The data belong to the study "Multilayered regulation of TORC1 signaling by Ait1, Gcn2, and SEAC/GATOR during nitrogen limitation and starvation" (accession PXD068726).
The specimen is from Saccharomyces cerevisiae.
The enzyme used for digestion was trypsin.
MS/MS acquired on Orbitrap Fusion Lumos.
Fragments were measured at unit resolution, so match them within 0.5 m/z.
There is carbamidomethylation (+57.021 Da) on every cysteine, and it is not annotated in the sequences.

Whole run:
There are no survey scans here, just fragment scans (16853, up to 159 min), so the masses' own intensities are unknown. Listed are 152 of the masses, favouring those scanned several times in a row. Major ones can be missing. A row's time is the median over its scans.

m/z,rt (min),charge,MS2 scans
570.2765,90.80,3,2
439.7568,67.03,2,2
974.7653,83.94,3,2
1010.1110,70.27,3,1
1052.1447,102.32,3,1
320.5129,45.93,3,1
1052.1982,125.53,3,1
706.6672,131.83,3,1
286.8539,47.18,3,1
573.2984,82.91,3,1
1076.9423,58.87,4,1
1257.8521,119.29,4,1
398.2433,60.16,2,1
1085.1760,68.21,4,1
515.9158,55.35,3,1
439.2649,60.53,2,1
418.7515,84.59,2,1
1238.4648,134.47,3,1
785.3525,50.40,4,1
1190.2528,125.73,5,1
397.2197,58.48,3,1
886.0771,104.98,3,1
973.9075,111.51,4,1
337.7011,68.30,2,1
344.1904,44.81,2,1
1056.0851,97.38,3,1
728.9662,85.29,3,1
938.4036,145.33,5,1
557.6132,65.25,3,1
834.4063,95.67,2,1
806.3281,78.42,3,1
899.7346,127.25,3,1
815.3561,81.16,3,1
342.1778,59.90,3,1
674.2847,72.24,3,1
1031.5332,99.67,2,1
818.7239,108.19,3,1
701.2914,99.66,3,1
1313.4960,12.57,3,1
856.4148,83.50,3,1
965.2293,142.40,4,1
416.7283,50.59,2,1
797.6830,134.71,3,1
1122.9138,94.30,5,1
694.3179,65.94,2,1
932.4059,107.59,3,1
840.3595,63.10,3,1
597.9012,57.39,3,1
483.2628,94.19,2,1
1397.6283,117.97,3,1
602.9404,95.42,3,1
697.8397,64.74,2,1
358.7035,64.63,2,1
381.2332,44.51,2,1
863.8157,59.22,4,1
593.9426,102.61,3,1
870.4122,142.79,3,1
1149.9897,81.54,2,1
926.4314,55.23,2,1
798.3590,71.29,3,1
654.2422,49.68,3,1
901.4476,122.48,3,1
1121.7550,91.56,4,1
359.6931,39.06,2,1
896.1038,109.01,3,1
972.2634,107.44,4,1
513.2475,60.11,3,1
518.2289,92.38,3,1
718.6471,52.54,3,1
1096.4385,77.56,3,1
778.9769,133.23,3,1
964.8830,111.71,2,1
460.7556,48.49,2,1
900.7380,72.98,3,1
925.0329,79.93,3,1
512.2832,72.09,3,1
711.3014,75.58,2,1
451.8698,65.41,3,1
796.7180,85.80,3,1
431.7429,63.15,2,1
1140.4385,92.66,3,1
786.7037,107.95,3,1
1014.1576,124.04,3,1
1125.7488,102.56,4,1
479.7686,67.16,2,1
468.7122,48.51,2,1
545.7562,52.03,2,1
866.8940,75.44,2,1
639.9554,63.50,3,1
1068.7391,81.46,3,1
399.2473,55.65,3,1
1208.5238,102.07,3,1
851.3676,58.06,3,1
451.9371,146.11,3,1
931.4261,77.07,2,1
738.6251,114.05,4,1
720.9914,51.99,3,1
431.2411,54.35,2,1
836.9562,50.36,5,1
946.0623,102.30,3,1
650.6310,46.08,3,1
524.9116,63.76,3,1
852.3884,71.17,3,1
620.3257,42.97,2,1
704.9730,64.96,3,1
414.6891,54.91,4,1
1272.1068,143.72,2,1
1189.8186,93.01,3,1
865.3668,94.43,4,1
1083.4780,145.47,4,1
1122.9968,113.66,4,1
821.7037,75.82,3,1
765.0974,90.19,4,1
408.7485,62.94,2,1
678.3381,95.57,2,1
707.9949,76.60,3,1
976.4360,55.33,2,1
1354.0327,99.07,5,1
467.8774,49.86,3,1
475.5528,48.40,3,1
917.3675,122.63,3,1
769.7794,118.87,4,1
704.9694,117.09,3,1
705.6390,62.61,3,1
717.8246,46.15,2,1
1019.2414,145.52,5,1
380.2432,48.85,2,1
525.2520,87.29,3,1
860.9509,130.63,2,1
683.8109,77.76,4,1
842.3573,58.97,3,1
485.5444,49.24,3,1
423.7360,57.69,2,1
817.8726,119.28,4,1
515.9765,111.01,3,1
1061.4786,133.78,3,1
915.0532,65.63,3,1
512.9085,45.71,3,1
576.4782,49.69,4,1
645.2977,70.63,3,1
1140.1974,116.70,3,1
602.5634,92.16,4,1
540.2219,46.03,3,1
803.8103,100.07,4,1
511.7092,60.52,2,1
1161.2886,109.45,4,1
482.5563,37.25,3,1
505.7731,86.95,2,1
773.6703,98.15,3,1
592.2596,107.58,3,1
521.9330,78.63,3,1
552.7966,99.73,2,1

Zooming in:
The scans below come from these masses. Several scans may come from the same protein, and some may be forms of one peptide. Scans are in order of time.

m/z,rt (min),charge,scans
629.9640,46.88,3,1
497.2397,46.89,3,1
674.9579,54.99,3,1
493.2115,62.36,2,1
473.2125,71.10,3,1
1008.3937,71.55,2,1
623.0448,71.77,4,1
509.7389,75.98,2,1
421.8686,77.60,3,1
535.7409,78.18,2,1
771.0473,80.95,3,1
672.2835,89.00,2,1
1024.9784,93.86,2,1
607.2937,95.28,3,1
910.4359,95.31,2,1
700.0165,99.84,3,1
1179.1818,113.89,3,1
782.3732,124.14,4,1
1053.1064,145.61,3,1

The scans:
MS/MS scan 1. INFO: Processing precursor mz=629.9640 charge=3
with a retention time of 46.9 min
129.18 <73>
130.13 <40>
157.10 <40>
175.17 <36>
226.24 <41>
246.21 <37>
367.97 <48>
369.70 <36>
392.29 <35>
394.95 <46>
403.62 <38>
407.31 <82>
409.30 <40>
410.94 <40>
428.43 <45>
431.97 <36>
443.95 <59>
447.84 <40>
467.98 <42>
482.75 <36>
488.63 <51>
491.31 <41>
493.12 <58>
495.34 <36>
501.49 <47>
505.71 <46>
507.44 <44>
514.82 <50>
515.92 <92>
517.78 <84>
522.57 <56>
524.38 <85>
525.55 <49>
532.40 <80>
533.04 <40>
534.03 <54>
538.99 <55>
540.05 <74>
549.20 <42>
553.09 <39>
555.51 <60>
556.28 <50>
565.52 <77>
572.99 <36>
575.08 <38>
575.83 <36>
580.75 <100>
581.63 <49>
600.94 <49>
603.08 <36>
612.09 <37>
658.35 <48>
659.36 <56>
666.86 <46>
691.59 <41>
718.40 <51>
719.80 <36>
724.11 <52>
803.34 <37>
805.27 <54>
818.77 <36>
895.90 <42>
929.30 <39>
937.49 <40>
Labelled peaks:
226.24	b2
524.38	b5
Call: KPSNPPSSGNLASHEAS[Phospho]K
Reliability: 0.35
Other candidates: KPSNPPSSGNLAS[Phospho]HEASK (prob. 0.15); KPS[Phospho]NPPSSGNLASHEASK (prob. 0.15); KPSNPPS[Phospho]SGNLASHEASK (prob. 0.10); none of these (prob. 0.25)
The fragments leave the site open.
Source protein: Eisosome protein SEG2 (SEG2, P34250), if the peptide is right

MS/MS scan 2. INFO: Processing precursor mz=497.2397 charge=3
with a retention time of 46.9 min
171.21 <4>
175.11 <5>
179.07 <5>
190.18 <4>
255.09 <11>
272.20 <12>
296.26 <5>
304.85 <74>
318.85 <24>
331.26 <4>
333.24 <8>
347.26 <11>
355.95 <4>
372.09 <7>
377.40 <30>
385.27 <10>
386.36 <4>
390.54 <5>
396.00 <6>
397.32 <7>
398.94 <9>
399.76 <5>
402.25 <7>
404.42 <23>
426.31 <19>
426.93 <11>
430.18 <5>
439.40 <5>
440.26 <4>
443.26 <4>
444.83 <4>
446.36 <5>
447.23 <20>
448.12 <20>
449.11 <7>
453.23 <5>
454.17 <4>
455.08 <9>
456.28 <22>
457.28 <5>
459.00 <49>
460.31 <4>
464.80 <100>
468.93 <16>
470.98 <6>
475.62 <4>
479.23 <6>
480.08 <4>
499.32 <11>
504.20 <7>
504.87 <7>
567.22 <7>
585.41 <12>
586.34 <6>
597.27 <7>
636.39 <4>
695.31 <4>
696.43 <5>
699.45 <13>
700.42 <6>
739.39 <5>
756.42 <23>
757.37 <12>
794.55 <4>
Labelled peaks:
175.11	y1
255.09	y2-17
272.20	y2
318.85	b6-98^2
331.26	b3
347.26	b7-98^2
385.27	y3
404.42	b8-98^2
430.18	b4
447.23	y8^2
453.23	b8^2
456.28	y4
457.28	y4 13C
464.80	p-98^3
468.93	b9-98^2
499.32	b5-98
504.20	b10-98^2
585.41	y5
586.34	y5 13C
597.27	b5
636.39	b6-98
699.45	y6
700.42	y6 13C
756.42	y7
757.37	y7 13C
Call: RSSVS[Phospho]HGNEAIPR
Reliability: 0.80
Other candidates: RSS[Phospho]VSHGNEAIPR (prob. 0.10); RS[Phospho]SVSHGNEAIPR (prob. 0.10)
The fragments leave the site open.
Source protein: Vacuolar amino acid transporter 4 (AVT4, P50944)

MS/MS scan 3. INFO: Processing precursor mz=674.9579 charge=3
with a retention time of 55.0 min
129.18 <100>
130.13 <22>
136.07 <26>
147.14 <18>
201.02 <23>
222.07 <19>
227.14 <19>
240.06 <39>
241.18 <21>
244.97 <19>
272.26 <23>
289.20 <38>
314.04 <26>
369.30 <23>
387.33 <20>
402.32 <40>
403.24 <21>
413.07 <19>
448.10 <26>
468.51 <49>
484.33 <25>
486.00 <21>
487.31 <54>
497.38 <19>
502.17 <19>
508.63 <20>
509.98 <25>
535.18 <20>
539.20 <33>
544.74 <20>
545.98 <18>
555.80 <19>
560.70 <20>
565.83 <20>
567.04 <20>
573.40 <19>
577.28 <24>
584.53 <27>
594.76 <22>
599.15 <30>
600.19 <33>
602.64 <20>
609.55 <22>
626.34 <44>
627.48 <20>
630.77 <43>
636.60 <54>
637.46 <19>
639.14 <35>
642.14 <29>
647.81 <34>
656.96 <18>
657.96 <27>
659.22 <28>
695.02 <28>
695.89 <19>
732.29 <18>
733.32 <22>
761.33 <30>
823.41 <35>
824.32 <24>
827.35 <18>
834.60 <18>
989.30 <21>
Labelled peaks:
240.06	b2-18
289.20	y2
387.33	b3
402.32	y3
502.17	b4
539.20	y4
626.34	y5
627.48	y5 13C
642.14	b10^2
647.81	y11-98^2
761.33	y12^2
823.41	y7-98
824.32	y7-98 13C
834.60	y14-98^2
989.30	b8
Call: EKEDEENDIT[Phospho]NSHINR
Reliability: 0.90
Other candidates: EKEDEENDITNS[Phospho]HINR (prob. 0.05)
The fragments leave the site open.
Source protein: Kinetochore protein SLK19 (SLK19, Q08581)

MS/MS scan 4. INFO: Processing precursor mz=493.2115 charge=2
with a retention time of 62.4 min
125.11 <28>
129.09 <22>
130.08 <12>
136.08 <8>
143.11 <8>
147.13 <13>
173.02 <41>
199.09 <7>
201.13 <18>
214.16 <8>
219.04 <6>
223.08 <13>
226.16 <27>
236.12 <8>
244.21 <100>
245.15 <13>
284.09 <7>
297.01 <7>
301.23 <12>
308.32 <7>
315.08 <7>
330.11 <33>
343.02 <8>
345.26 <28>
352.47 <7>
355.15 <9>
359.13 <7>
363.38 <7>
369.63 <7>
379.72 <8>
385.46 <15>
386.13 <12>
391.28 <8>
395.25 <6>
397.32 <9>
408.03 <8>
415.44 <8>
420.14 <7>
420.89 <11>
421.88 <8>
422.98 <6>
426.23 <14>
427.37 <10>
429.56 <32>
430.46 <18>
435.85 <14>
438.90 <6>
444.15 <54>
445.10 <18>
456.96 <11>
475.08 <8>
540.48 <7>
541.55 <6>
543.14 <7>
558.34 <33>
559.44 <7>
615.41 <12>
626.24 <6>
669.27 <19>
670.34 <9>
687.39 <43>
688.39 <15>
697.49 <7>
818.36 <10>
Labelled peaks:
129.09	y1-18
147.13	y1
201.13	b2-98
226.16	y2-18
244.21	y2
330.11	b3-98
345.26	y3
540.48	y5-18
543.14	b5-98
558.34	y5
559.44	y5 13C
687.39	y6
688.39	y6 13C
818.36	y7
Call: S[Phospho]MENVTPK
Reliability: 0.99
Source protein: Vacuolar amino acid transporter 4 (AVT4, P50944)

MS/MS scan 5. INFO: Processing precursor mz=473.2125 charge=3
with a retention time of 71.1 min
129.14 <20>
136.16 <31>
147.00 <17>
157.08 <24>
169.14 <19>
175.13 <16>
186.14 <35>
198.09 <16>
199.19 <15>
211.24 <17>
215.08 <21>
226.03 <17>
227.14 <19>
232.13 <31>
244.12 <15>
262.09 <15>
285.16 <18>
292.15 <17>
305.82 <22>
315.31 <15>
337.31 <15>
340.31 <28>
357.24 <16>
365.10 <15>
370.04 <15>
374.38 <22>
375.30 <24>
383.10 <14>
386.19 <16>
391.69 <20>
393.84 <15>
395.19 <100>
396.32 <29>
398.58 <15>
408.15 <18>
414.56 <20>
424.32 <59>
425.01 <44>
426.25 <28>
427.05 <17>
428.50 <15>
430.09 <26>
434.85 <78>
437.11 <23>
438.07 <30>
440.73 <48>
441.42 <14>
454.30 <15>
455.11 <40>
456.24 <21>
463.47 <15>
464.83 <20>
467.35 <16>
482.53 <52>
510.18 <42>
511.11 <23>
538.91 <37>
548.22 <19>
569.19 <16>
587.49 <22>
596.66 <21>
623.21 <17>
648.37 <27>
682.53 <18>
Labelled peaks:
136.16	imm. Y
175.13	y1
226.03	b2-18
232.13	y2
244.12	b2
357.24	b3
395.19	y3
396.32	y3 13C
440.73	p-98^3
455.11	b7^2 or b4-17
467.35	p-18^3
510.18	y4
538.91	y9-98^2
623.21	y5
Call: QDLDRS[Phospho]IDYGR
Reliability: 0.99
Source protein: Kinetochore protein SLK19 (SLK19, Q08581)

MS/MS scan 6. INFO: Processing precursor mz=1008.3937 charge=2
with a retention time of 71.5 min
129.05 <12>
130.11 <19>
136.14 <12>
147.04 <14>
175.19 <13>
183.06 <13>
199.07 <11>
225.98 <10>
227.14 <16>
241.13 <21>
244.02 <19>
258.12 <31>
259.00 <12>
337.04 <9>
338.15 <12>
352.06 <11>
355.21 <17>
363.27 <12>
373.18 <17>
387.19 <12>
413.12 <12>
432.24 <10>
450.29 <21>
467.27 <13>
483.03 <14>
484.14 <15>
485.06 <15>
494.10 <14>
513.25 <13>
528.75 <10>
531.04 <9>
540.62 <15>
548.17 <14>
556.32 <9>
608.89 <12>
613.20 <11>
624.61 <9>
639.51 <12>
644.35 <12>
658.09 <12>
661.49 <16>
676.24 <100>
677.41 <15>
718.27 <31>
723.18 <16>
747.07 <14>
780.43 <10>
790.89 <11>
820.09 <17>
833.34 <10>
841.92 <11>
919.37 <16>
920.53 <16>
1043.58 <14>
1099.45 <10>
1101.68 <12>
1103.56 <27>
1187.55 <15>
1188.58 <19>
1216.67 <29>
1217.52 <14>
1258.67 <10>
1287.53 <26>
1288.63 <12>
Labelled peaks:
129.05	y1-18
130.11	y1-17
147.04	y1
227.14	b2-18
258.12	y2-18
355.21	b3-18
363.27	y3
373.18	b3
432.24	y4-18
450.29	y4
484.14	b4-18
613.20	b5-18
676.24	y6
677.41	y6 13C
919.37	y8
1103.56	y10-98
1216.67	y11-98
1217.52	y11-98 13C
1287.53	y12-98
1288.63	y12-98 13C
Call: EDQEEALS[Phospho]DNEPESSEK
Reliability: 0.99
Source protein: Eisosome protein SEG2 (SEG2, P34250)

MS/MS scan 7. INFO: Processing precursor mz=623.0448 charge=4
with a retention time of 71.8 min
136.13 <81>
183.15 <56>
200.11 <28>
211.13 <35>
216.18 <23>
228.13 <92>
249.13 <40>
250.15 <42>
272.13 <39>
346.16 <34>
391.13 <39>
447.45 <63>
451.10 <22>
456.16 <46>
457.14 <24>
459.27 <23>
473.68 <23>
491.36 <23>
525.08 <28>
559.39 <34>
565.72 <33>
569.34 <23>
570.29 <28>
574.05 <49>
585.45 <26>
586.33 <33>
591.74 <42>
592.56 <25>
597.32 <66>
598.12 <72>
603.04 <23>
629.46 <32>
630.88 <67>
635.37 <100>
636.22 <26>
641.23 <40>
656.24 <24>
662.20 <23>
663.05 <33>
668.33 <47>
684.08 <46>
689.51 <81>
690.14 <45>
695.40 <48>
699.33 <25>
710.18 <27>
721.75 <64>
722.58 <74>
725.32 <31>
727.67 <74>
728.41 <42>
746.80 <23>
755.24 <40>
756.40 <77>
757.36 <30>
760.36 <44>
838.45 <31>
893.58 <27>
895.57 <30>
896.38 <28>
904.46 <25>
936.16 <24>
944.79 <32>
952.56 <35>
Labelled peaks:
136.13	imm. Y
200.11	a2
228.13	b2
272.13	y2
391.13	b3
456.16	y4
585.45	y5
662.20	b10^2
699.33	y6
746.80	b12-17^2 or b12-18^2
755.24	b12^2
756.40	y7
757.36	y7 13C
893.58	y8
Call: LNYLNS[Phospho]SKRS[Phospho]SVSHGNEAIPR
Reliability: 0.15
Other candidates: LNYLNSS[Phospho]KRS[Phospho]SVSHGNEAIPR (prob. 0.15); LNYLNSS[Phospho]KRSS[Phospho]VSHGNEAIPR (prob. 0.15); LNYLNS[Phospho]SKRSS[Phospho]VSHGNEAIPR (prob. 0.15); none of these (prob. 0.40)
The fragments leave the site open.
Source protein: Vacuolar amino acid transporter 4 (AVT4, P50944), if the peptide is right

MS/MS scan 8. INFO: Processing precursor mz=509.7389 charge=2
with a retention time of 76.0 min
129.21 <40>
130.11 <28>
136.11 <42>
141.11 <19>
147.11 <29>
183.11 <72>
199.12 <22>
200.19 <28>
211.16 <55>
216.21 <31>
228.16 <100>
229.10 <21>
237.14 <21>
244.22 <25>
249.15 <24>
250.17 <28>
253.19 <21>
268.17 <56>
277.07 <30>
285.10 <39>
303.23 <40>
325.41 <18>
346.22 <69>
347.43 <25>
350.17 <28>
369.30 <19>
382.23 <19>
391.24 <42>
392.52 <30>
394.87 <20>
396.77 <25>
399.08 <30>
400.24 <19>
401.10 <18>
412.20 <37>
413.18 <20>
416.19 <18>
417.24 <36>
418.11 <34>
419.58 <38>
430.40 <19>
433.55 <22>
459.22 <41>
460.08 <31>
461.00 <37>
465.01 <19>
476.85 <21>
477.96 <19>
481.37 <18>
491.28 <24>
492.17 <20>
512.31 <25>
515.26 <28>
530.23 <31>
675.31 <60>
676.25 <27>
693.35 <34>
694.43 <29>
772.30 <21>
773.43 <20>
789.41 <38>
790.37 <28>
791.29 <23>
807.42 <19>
Labelled peaks:
136.11	imm. Y
147.11	y1
200.19	a2
211.16	b2-17
216.21	y2-98
228.16	b2
303.23	y3-98
391.24	b3
417.24	y4-98
461.00	p-98^2
515.26	y4
530.23	y5-98
693.35	y6-98
807.42	y7-98
Call: LNYLNSS[Phospho]K
Reliability: 0.75
Other candidates: LNYLNS[Phospho]SK (prob. 0.20)
The fragments leave the site open.
Source protein: Vacuolar amino acid transporter 4 (AVT4, P50944)

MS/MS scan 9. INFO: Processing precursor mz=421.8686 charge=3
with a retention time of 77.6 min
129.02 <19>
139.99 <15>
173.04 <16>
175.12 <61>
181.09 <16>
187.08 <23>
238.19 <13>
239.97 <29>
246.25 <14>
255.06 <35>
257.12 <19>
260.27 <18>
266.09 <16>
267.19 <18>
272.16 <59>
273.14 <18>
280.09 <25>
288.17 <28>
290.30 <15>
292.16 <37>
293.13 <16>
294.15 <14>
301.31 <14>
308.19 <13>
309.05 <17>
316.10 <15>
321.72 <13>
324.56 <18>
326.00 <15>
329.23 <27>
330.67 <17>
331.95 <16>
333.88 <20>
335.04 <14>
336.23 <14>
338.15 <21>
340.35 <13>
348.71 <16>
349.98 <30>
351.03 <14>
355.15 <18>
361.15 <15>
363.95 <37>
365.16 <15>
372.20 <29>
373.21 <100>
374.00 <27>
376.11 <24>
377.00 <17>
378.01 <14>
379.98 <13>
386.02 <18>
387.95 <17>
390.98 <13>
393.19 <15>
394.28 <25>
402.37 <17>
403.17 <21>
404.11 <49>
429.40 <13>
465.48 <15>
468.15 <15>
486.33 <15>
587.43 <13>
Labelled peaks:
175.12	y1
272.16	y2
292.16	b2
361.15	b3-98
373.21	y3
403.17	y7^2
486.33	y4
587.43	y5
Call: KYS[Phospho]MSTLTPR
Reliability: 0.65
Other candidates: KYSMS[Phospho]TLTPR (prob. 0.30)
The fragments leave the site open.
Source protein: Vacuolar amino acid transporter 4 (AVT4, P50944)

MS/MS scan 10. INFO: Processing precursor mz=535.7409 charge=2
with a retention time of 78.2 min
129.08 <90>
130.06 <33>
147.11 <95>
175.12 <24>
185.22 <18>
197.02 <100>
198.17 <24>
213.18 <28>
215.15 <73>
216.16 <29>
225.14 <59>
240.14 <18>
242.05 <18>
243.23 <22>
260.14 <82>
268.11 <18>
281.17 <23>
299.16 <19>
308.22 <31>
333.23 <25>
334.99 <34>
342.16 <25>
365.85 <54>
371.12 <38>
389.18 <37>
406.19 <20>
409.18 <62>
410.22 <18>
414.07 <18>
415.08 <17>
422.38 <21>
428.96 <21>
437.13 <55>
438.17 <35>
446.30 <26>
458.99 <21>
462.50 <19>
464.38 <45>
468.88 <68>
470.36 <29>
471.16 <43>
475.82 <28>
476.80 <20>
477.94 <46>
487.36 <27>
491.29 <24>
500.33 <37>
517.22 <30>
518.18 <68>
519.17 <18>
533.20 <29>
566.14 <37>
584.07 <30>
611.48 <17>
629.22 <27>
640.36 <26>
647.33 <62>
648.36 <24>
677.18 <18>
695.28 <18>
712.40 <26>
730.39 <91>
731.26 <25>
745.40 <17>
Labelled peaks:
129.08	y1-18
147.11	y1
215.15	a2
260.14	y2
389.18	y3
471.16	y7^2
518.18	y4
519.17	y4 13C
629.22	y5-18
647.33	y5
648.36	y5 13C
730.39	y6-98
731.26	y6-98 13C
Call: ELT[Phospho]EEELK
Reliability: 0.99
Source protein: Ubiquitin carboxyl-terminal hydrolase RPN11 (RPN11, P43588)

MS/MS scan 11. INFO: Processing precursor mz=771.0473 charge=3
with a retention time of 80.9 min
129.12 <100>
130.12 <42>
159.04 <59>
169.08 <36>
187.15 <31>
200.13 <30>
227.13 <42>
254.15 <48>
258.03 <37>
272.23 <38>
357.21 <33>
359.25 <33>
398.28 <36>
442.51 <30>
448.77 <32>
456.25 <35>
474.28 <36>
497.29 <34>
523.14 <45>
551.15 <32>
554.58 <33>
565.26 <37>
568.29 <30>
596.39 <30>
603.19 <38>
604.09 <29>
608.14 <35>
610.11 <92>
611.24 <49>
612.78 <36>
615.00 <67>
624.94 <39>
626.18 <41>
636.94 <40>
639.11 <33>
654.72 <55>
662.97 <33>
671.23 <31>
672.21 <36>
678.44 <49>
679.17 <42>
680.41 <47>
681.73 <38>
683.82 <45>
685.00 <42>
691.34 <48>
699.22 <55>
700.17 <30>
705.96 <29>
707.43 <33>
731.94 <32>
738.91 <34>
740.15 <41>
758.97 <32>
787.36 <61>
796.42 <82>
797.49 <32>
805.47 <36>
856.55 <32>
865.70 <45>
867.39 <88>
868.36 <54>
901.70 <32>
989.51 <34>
Labelled peaks:
200.13	b2
398.28	b4
442.51	b8-18^2
523.14	y5
610.11	y6
611.24	y6 13C
796.42	y8
797.49	y8 13C
867.39	y9
868.36	y9 13C
Call: AKTPT[Phospho]PEPSPASTVASVSTSTSK
Reliability: 0.50
Other candidates: AKT[Phospho]PTPEPSPASTVASVSTSTSK (prob. 0.30); AKTPTPEPS[Phospho]PASTVASVSTSTSK (prob. 0.05)
The fragments leave the site open.
Source protein: Ergosteryl-beta-glucosidase (EGH1, P40566)

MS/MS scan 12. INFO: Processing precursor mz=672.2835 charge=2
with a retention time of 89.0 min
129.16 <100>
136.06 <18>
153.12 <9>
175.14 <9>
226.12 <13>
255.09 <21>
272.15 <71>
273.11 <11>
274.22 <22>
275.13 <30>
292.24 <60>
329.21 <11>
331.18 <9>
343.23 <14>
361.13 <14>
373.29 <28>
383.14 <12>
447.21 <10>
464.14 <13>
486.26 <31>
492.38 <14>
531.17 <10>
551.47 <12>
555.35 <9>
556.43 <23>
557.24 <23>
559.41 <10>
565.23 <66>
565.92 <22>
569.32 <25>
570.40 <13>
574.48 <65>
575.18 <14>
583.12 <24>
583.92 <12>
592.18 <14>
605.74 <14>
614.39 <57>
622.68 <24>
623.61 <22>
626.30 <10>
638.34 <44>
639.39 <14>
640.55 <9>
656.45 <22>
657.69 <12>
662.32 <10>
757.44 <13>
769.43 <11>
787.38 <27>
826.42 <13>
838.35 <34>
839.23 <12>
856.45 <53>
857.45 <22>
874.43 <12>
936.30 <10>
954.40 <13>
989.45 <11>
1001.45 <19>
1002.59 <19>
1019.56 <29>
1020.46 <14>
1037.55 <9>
Labelled peaks:
136.06	imm. Y
175.14	y1
255.09	y2-17
272.15	y2
274.22	b2-18
275.13	b2-17
292.24	b2
361.13	b3-98
373.29	y3
486.26	y4
492.38	b4-98
569.32	y5-98
656.45	y6-98
787.38	y7-98
954.40	y8-98 or b7-17
Call: KYS[Phospho]MST[Phospho]LTPR
Reliability: 0.65
Other candidates: KYS[Phospho]MS[Phospho]TLTPR (prob. 0.25); KYS[Phospho]MSTLT[Phospho]PR (prob. 0.10)
The fragments leave the site open.
Source protein: Vacuolar amino acid transporter 4 (AVT4, P50944)

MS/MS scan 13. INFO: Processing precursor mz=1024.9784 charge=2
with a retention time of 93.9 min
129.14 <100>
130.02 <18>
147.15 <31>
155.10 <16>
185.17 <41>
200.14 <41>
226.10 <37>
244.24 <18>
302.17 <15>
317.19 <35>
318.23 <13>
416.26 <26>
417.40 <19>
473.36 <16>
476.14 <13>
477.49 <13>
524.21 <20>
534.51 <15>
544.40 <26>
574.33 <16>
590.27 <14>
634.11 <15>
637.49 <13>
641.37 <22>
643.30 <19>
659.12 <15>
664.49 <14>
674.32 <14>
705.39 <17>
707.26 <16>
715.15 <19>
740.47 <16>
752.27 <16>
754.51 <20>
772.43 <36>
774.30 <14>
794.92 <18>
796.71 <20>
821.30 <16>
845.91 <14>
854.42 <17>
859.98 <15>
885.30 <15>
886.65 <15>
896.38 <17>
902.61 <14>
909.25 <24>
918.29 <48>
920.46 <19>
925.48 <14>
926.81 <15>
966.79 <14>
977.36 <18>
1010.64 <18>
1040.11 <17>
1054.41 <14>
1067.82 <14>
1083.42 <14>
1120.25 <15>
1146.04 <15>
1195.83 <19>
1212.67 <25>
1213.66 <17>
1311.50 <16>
Labelled peaks:
129.14	y1-18
147.15	y1
155.10	b2-18
226.10	b3-18
244.24	b3
317.19	y3
416.26	y4
473.36	b5
544.40	y5
590.27	b11-98^2
641.37	b7-98 or y6-17
705.39	y13^2
754.51	y8-18
772.43	y8
854.42	y16-98^2
1212.67	y12-98
1213.66	y12-98 13C
Call: ATAKTS[Phospho]VES[Phospho]EIGGNQVGLK
Reliability: 0.90
Other candidates: ATAKT[Phospho]SVES[Phospho]EIGGNQVGLK (prob. 0.05)
The fragments leave the site open.
Source protein: Eisosome protein SEG2 (SEG2, P34250)

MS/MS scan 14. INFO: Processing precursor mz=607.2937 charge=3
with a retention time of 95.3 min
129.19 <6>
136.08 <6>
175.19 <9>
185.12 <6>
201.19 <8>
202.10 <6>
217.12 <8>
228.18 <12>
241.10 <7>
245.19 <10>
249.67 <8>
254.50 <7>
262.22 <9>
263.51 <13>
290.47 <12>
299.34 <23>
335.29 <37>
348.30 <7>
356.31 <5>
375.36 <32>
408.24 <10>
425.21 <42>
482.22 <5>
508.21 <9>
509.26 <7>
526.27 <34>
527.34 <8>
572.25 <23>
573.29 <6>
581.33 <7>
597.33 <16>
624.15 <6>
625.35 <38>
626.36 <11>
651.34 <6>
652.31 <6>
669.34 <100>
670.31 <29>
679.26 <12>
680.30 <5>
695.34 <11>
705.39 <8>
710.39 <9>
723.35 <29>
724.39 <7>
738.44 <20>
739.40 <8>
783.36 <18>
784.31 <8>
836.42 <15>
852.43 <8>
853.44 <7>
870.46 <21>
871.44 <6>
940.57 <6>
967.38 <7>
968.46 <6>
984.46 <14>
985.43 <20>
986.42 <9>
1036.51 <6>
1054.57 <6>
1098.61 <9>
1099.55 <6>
Labelled peaks:
129.19	a1
136.08	imm. Y
175.19	y1
228.18	b2
245.19	y2-17
262.22	y2 or b4^2
263.51	b5-98^2
335.29	y5^2
356.31	b3
408.24	y3-17
425.21	y3
526.27	b5-98
572.25	y4
573.29	y4 13C
624.15	b5
651.34	y5-18
652.31	y5-17
669.34	y5
670.31	y5 13C
695.34	a6
705.39	b6-18
723.35	b6
724.39	b6 13C
738.44	b7-98
739.40	b7-98 13C
783.36	y6
784.31	y6 13C
836.42	b7
870.46	y7
871.44	y7 13C
984.46	y8
Call: RAQS[Phospho]TVLNSNPFYSR
Reliability: 0.80
Other candidates: RAQST[Phospho]VLNSNPFYSR (prob. 0.15)
The fragments leave the site open.
Source protein: Vacuolar amino acid transporter 4 (AVT4, P50944)

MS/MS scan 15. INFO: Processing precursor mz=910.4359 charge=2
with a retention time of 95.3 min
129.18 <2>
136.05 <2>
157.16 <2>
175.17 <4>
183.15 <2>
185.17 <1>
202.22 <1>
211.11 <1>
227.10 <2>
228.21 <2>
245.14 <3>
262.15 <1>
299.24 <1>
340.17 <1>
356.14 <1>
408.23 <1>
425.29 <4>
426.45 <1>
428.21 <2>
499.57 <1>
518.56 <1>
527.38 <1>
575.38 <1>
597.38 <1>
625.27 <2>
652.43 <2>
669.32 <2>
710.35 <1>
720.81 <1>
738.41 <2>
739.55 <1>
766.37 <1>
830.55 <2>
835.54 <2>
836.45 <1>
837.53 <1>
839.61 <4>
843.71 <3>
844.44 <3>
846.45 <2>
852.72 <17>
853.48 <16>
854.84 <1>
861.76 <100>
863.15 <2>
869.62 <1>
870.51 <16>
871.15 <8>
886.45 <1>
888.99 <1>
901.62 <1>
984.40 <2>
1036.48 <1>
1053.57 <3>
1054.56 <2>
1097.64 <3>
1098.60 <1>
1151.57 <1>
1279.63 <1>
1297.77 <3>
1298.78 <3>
Labelled peaks:
136.05	imm. Y
175.17	y1
245.14	y2-17
852.72	b8-98
861.76	p-98^2
870.51	y7
1053.57	b10-98
1054.56	b10-98 13C
1097.64	y9
1098.60	y9 13C
Call: RAQS[Phospho]TVLNSNPFYSR
Reliability: 0.65
Other candidates: RAQST[Phospho]VLNSNPFYSR (prob. 0.35)
The fragments leave the site open.
Source protein: Vacuolar amino acid transporter 4 (AVT4, P50944)

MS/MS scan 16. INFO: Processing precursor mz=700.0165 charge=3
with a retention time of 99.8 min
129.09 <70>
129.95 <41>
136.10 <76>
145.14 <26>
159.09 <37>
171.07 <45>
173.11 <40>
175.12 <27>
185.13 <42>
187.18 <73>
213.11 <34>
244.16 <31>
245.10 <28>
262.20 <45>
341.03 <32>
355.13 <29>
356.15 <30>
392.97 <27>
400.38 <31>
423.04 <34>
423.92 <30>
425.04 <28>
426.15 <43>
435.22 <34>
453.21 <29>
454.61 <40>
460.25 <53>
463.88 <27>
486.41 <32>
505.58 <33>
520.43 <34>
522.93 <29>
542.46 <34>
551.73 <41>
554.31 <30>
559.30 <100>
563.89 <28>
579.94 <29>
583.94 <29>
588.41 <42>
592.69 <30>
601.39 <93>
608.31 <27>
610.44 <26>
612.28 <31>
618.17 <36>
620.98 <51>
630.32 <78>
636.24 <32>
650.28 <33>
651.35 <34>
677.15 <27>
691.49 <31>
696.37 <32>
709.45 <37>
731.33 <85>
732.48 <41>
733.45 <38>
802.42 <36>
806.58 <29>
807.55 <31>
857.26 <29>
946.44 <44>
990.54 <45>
Labelled peaks:
171.07	b2
175.12	y1
244.16	a3
355.13	b4-18 or b8-98^2
356.15	b4-17 or b7^2
460.25	y4
559.30	y5
612.28	y6-18 or b7-98
630.32	y6
731.33	y7
732.48	y7 13C
802.42	y8
990.54	y10
Call: VATTAVS[Phospho]PSTISTATAVNNGR
Reliability: 0.35
Other candidates: VAT[Phospho]TAVSPSTISTATAVNNGR (prob. 0.15); VATTAVSPS[Phospho]TISTATAVNNGR (prob. 0.15); VATT[Phospho]AVSPSTISTATAVNNGR (prob. 0.15); none of these (prob. 0.20)
The fragments leave the site open.
Source protein: Transcriptional regulatory protein PHO23 (PHO23, P50947)

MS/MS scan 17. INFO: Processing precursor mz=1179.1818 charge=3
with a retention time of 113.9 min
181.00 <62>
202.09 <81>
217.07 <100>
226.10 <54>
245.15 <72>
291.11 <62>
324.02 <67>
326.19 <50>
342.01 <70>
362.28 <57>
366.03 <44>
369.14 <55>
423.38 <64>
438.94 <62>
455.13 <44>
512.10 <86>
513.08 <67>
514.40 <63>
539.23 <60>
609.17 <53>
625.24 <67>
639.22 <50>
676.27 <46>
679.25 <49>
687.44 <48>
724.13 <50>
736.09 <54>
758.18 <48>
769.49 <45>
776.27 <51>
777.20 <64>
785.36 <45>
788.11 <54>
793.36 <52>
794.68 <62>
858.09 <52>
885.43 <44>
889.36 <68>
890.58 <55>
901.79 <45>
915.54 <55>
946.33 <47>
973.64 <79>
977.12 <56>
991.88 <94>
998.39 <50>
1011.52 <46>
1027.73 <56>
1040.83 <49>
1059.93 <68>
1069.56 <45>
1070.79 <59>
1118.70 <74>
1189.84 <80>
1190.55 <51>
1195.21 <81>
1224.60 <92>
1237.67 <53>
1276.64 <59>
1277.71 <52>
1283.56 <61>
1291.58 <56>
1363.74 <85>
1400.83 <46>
Labelled peaks:
202.09	b2
369.14	b3
423.38	y3
776.27	y6
858.09	b17^2
889.36	y7
1118.70	y10
1189.84	y11
1237.67	b25^2
1276.64	y12
1277.71	y12 13C
1363.74	y13
Call: NSS[Phospho]ASTIAAANVDSDDDETNLSSAGGDITHDIYK picked at isotope +1
Reliability: 0.20
Other candidates: NSSAS[Phospho]TIAAANVDSDDDETNLSSAGGDITHDIYK picked at isotope +1 (prob. 0.10); NSSASTIAAANVDSDDDET[Phospho]NLSSAGGDITHDIYK picked at isotope +1 (prob. 0.10); NSSASTIAAANVDS[Phospho]DDDETNLSSAGGDITHDIYK picked at isotope +1 (prob. 0.05); none of these (prob. 0.55)
The fragments leave the site open.
Source protein: Vacuolar amino acid transporter 4 (AVT4, P50944), if the peptide is right

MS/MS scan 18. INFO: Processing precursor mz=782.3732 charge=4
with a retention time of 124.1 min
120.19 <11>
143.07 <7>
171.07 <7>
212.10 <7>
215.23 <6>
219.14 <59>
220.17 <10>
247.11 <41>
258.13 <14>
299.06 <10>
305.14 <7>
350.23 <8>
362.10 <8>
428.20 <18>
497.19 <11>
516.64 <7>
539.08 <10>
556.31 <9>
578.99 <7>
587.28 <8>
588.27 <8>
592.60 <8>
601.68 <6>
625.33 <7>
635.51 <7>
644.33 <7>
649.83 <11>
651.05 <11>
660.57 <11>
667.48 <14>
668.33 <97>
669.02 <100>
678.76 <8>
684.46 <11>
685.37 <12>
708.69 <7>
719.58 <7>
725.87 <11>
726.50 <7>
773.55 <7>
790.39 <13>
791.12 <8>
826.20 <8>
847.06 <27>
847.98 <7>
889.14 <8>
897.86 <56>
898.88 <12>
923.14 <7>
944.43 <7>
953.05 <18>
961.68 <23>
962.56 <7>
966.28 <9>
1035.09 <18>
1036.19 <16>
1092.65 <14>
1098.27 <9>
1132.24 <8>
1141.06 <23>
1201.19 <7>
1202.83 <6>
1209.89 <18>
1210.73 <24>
Labelled peaks:
120.19	imm. F
219.14	a2
247.11	b2
588.27	y5
668.33	y11^2
684.46	y6-17 or y17-18^3
725.87	y12^2
790.39	y13^2
847.06	y14^2 or b15-98^2
897.86	y15^2
944.43	b16^2
961.68	y16^2
1035.09	y17^2
1141.06	y19^2
Call: VFVDMSS[Phospho]PNFQTLEDPHRDEIINSVR picked at isotope +1
Reliability: 0.70
Other candidates: VFVDMS[Phospho]SPNFQTLEDPHRDEIINSVR picked at isotope +1 (prob. 0.20)
The fragments leave the site open.
Source protein: Vacuolar amino acid transporter 4 (AVT4, P50944)

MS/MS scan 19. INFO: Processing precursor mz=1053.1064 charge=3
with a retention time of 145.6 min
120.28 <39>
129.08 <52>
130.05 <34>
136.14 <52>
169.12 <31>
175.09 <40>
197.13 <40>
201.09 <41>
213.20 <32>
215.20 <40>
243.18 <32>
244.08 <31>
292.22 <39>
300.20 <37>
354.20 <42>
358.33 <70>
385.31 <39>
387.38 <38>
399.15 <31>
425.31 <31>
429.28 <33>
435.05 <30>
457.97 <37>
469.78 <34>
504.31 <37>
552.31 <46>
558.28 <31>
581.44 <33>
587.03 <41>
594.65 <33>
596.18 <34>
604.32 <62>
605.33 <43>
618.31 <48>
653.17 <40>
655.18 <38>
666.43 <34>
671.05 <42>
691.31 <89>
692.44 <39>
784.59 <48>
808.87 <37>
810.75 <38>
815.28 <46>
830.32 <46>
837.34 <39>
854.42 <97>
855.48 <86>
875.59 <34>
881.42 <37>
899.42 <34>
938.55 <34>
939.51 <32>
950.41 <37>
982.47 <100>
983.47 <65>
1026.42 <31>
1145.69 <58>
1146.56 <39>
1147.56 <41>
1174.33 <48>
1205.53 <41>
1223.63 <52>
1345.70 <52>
Labelled peaks: none
Call: none found

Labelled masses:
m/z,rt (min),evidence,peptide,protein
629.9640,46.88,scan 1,KPSNPPSSGNLASHEAS[Phospho]K (only a guess),"SEG2, if the peptide is right"
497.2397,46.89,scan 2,RSSVS[Phospho]HGNEAIPR (site uncertain),AVT4
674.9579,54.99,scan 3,EKEDEENDIT[Phospho]NSHINR (site uncertain),SLK19
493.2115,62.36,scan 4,S[Phospho]MENVTPK,AVT4
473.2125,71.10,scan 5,QDLDRS[Phospho]IDYGR,SLK19
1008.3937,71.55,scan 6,EDQEEALS[Phospho]DNEPESSEK,SEG2
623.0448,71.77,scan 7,LNYLNS[Phospho]SKRS[Phospho]SVSHGNEAIPR (only a guess),"AVT4, if the peptide is right"
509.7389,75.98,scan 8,LNYLNSS[Phospho]K (site uncertain),AVT4
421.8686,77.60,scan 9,KYS[Phospho]MSTLTPR (site uncertain),AVT4
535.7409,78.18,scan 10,ELT[Phospho]EEELK,RPN11
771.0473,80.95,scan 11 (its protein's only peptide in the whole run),AKTPT[Phospho]PEPSPASTVASVSTSTSK (site uncertain),EGH1 (rests on one peptide)
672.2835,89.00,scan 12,KYS[Phospho]MST[Phospho]LTPR (site uncertain),AVT4
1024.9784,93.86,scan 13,ATAKTS[Phospho]VES[Phospho]EIGGNQVGLK (site uncertain),SEG2
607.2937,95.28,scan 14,RAQS[Phospho]TVLNSNPFYSR (site uncertain),AVT4
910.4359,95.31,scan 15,RAQS[Phospho]TVLNSNPFYSR (site uncertain),AVT4
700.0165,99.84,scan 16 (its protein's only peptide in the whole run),VATTAVS[Phospho]PSTISTATAVNNGR (site uncertain),PHO23 (rests on one peptide)
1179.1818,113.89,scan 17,NSS[Phospho]ASTIAAANVDSDDDETNLSSAGGDITHDIYK picked at isotope +1 (only a guess),"AVT4, if the peptide is right"
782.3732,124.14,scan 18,VFVDMSS[Phospho]PNFQTLEDPHRDEIINSVR picked at isotope +1 (site uncertain),AVT4
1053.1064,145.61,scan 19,unassigned,-

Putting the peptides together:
- Scans 2, 4, 8, 9, 12, 14, 15 and 18: 6 peptides of Vacuolar amino acid transporter 4 (AVT4, P50944). These scans cover residues 31-55, 65-111 and 165-172 of its 713 residues. Scans 7 and 17 may belong here too.
- Scans 3 and 5: 2 peptides of Kinetochore protein SLK19 (SLK19, Q08581). These scans cover residues 67-77 and 256-271 of its 821 residues.
- Scans 6 and 13: 2 peptides of Eisosome protein SEG2 (SEG2, P34250). These scans cover residues 499-517 and 549-565 of its 1132 residues. Scan 1 may belong here too.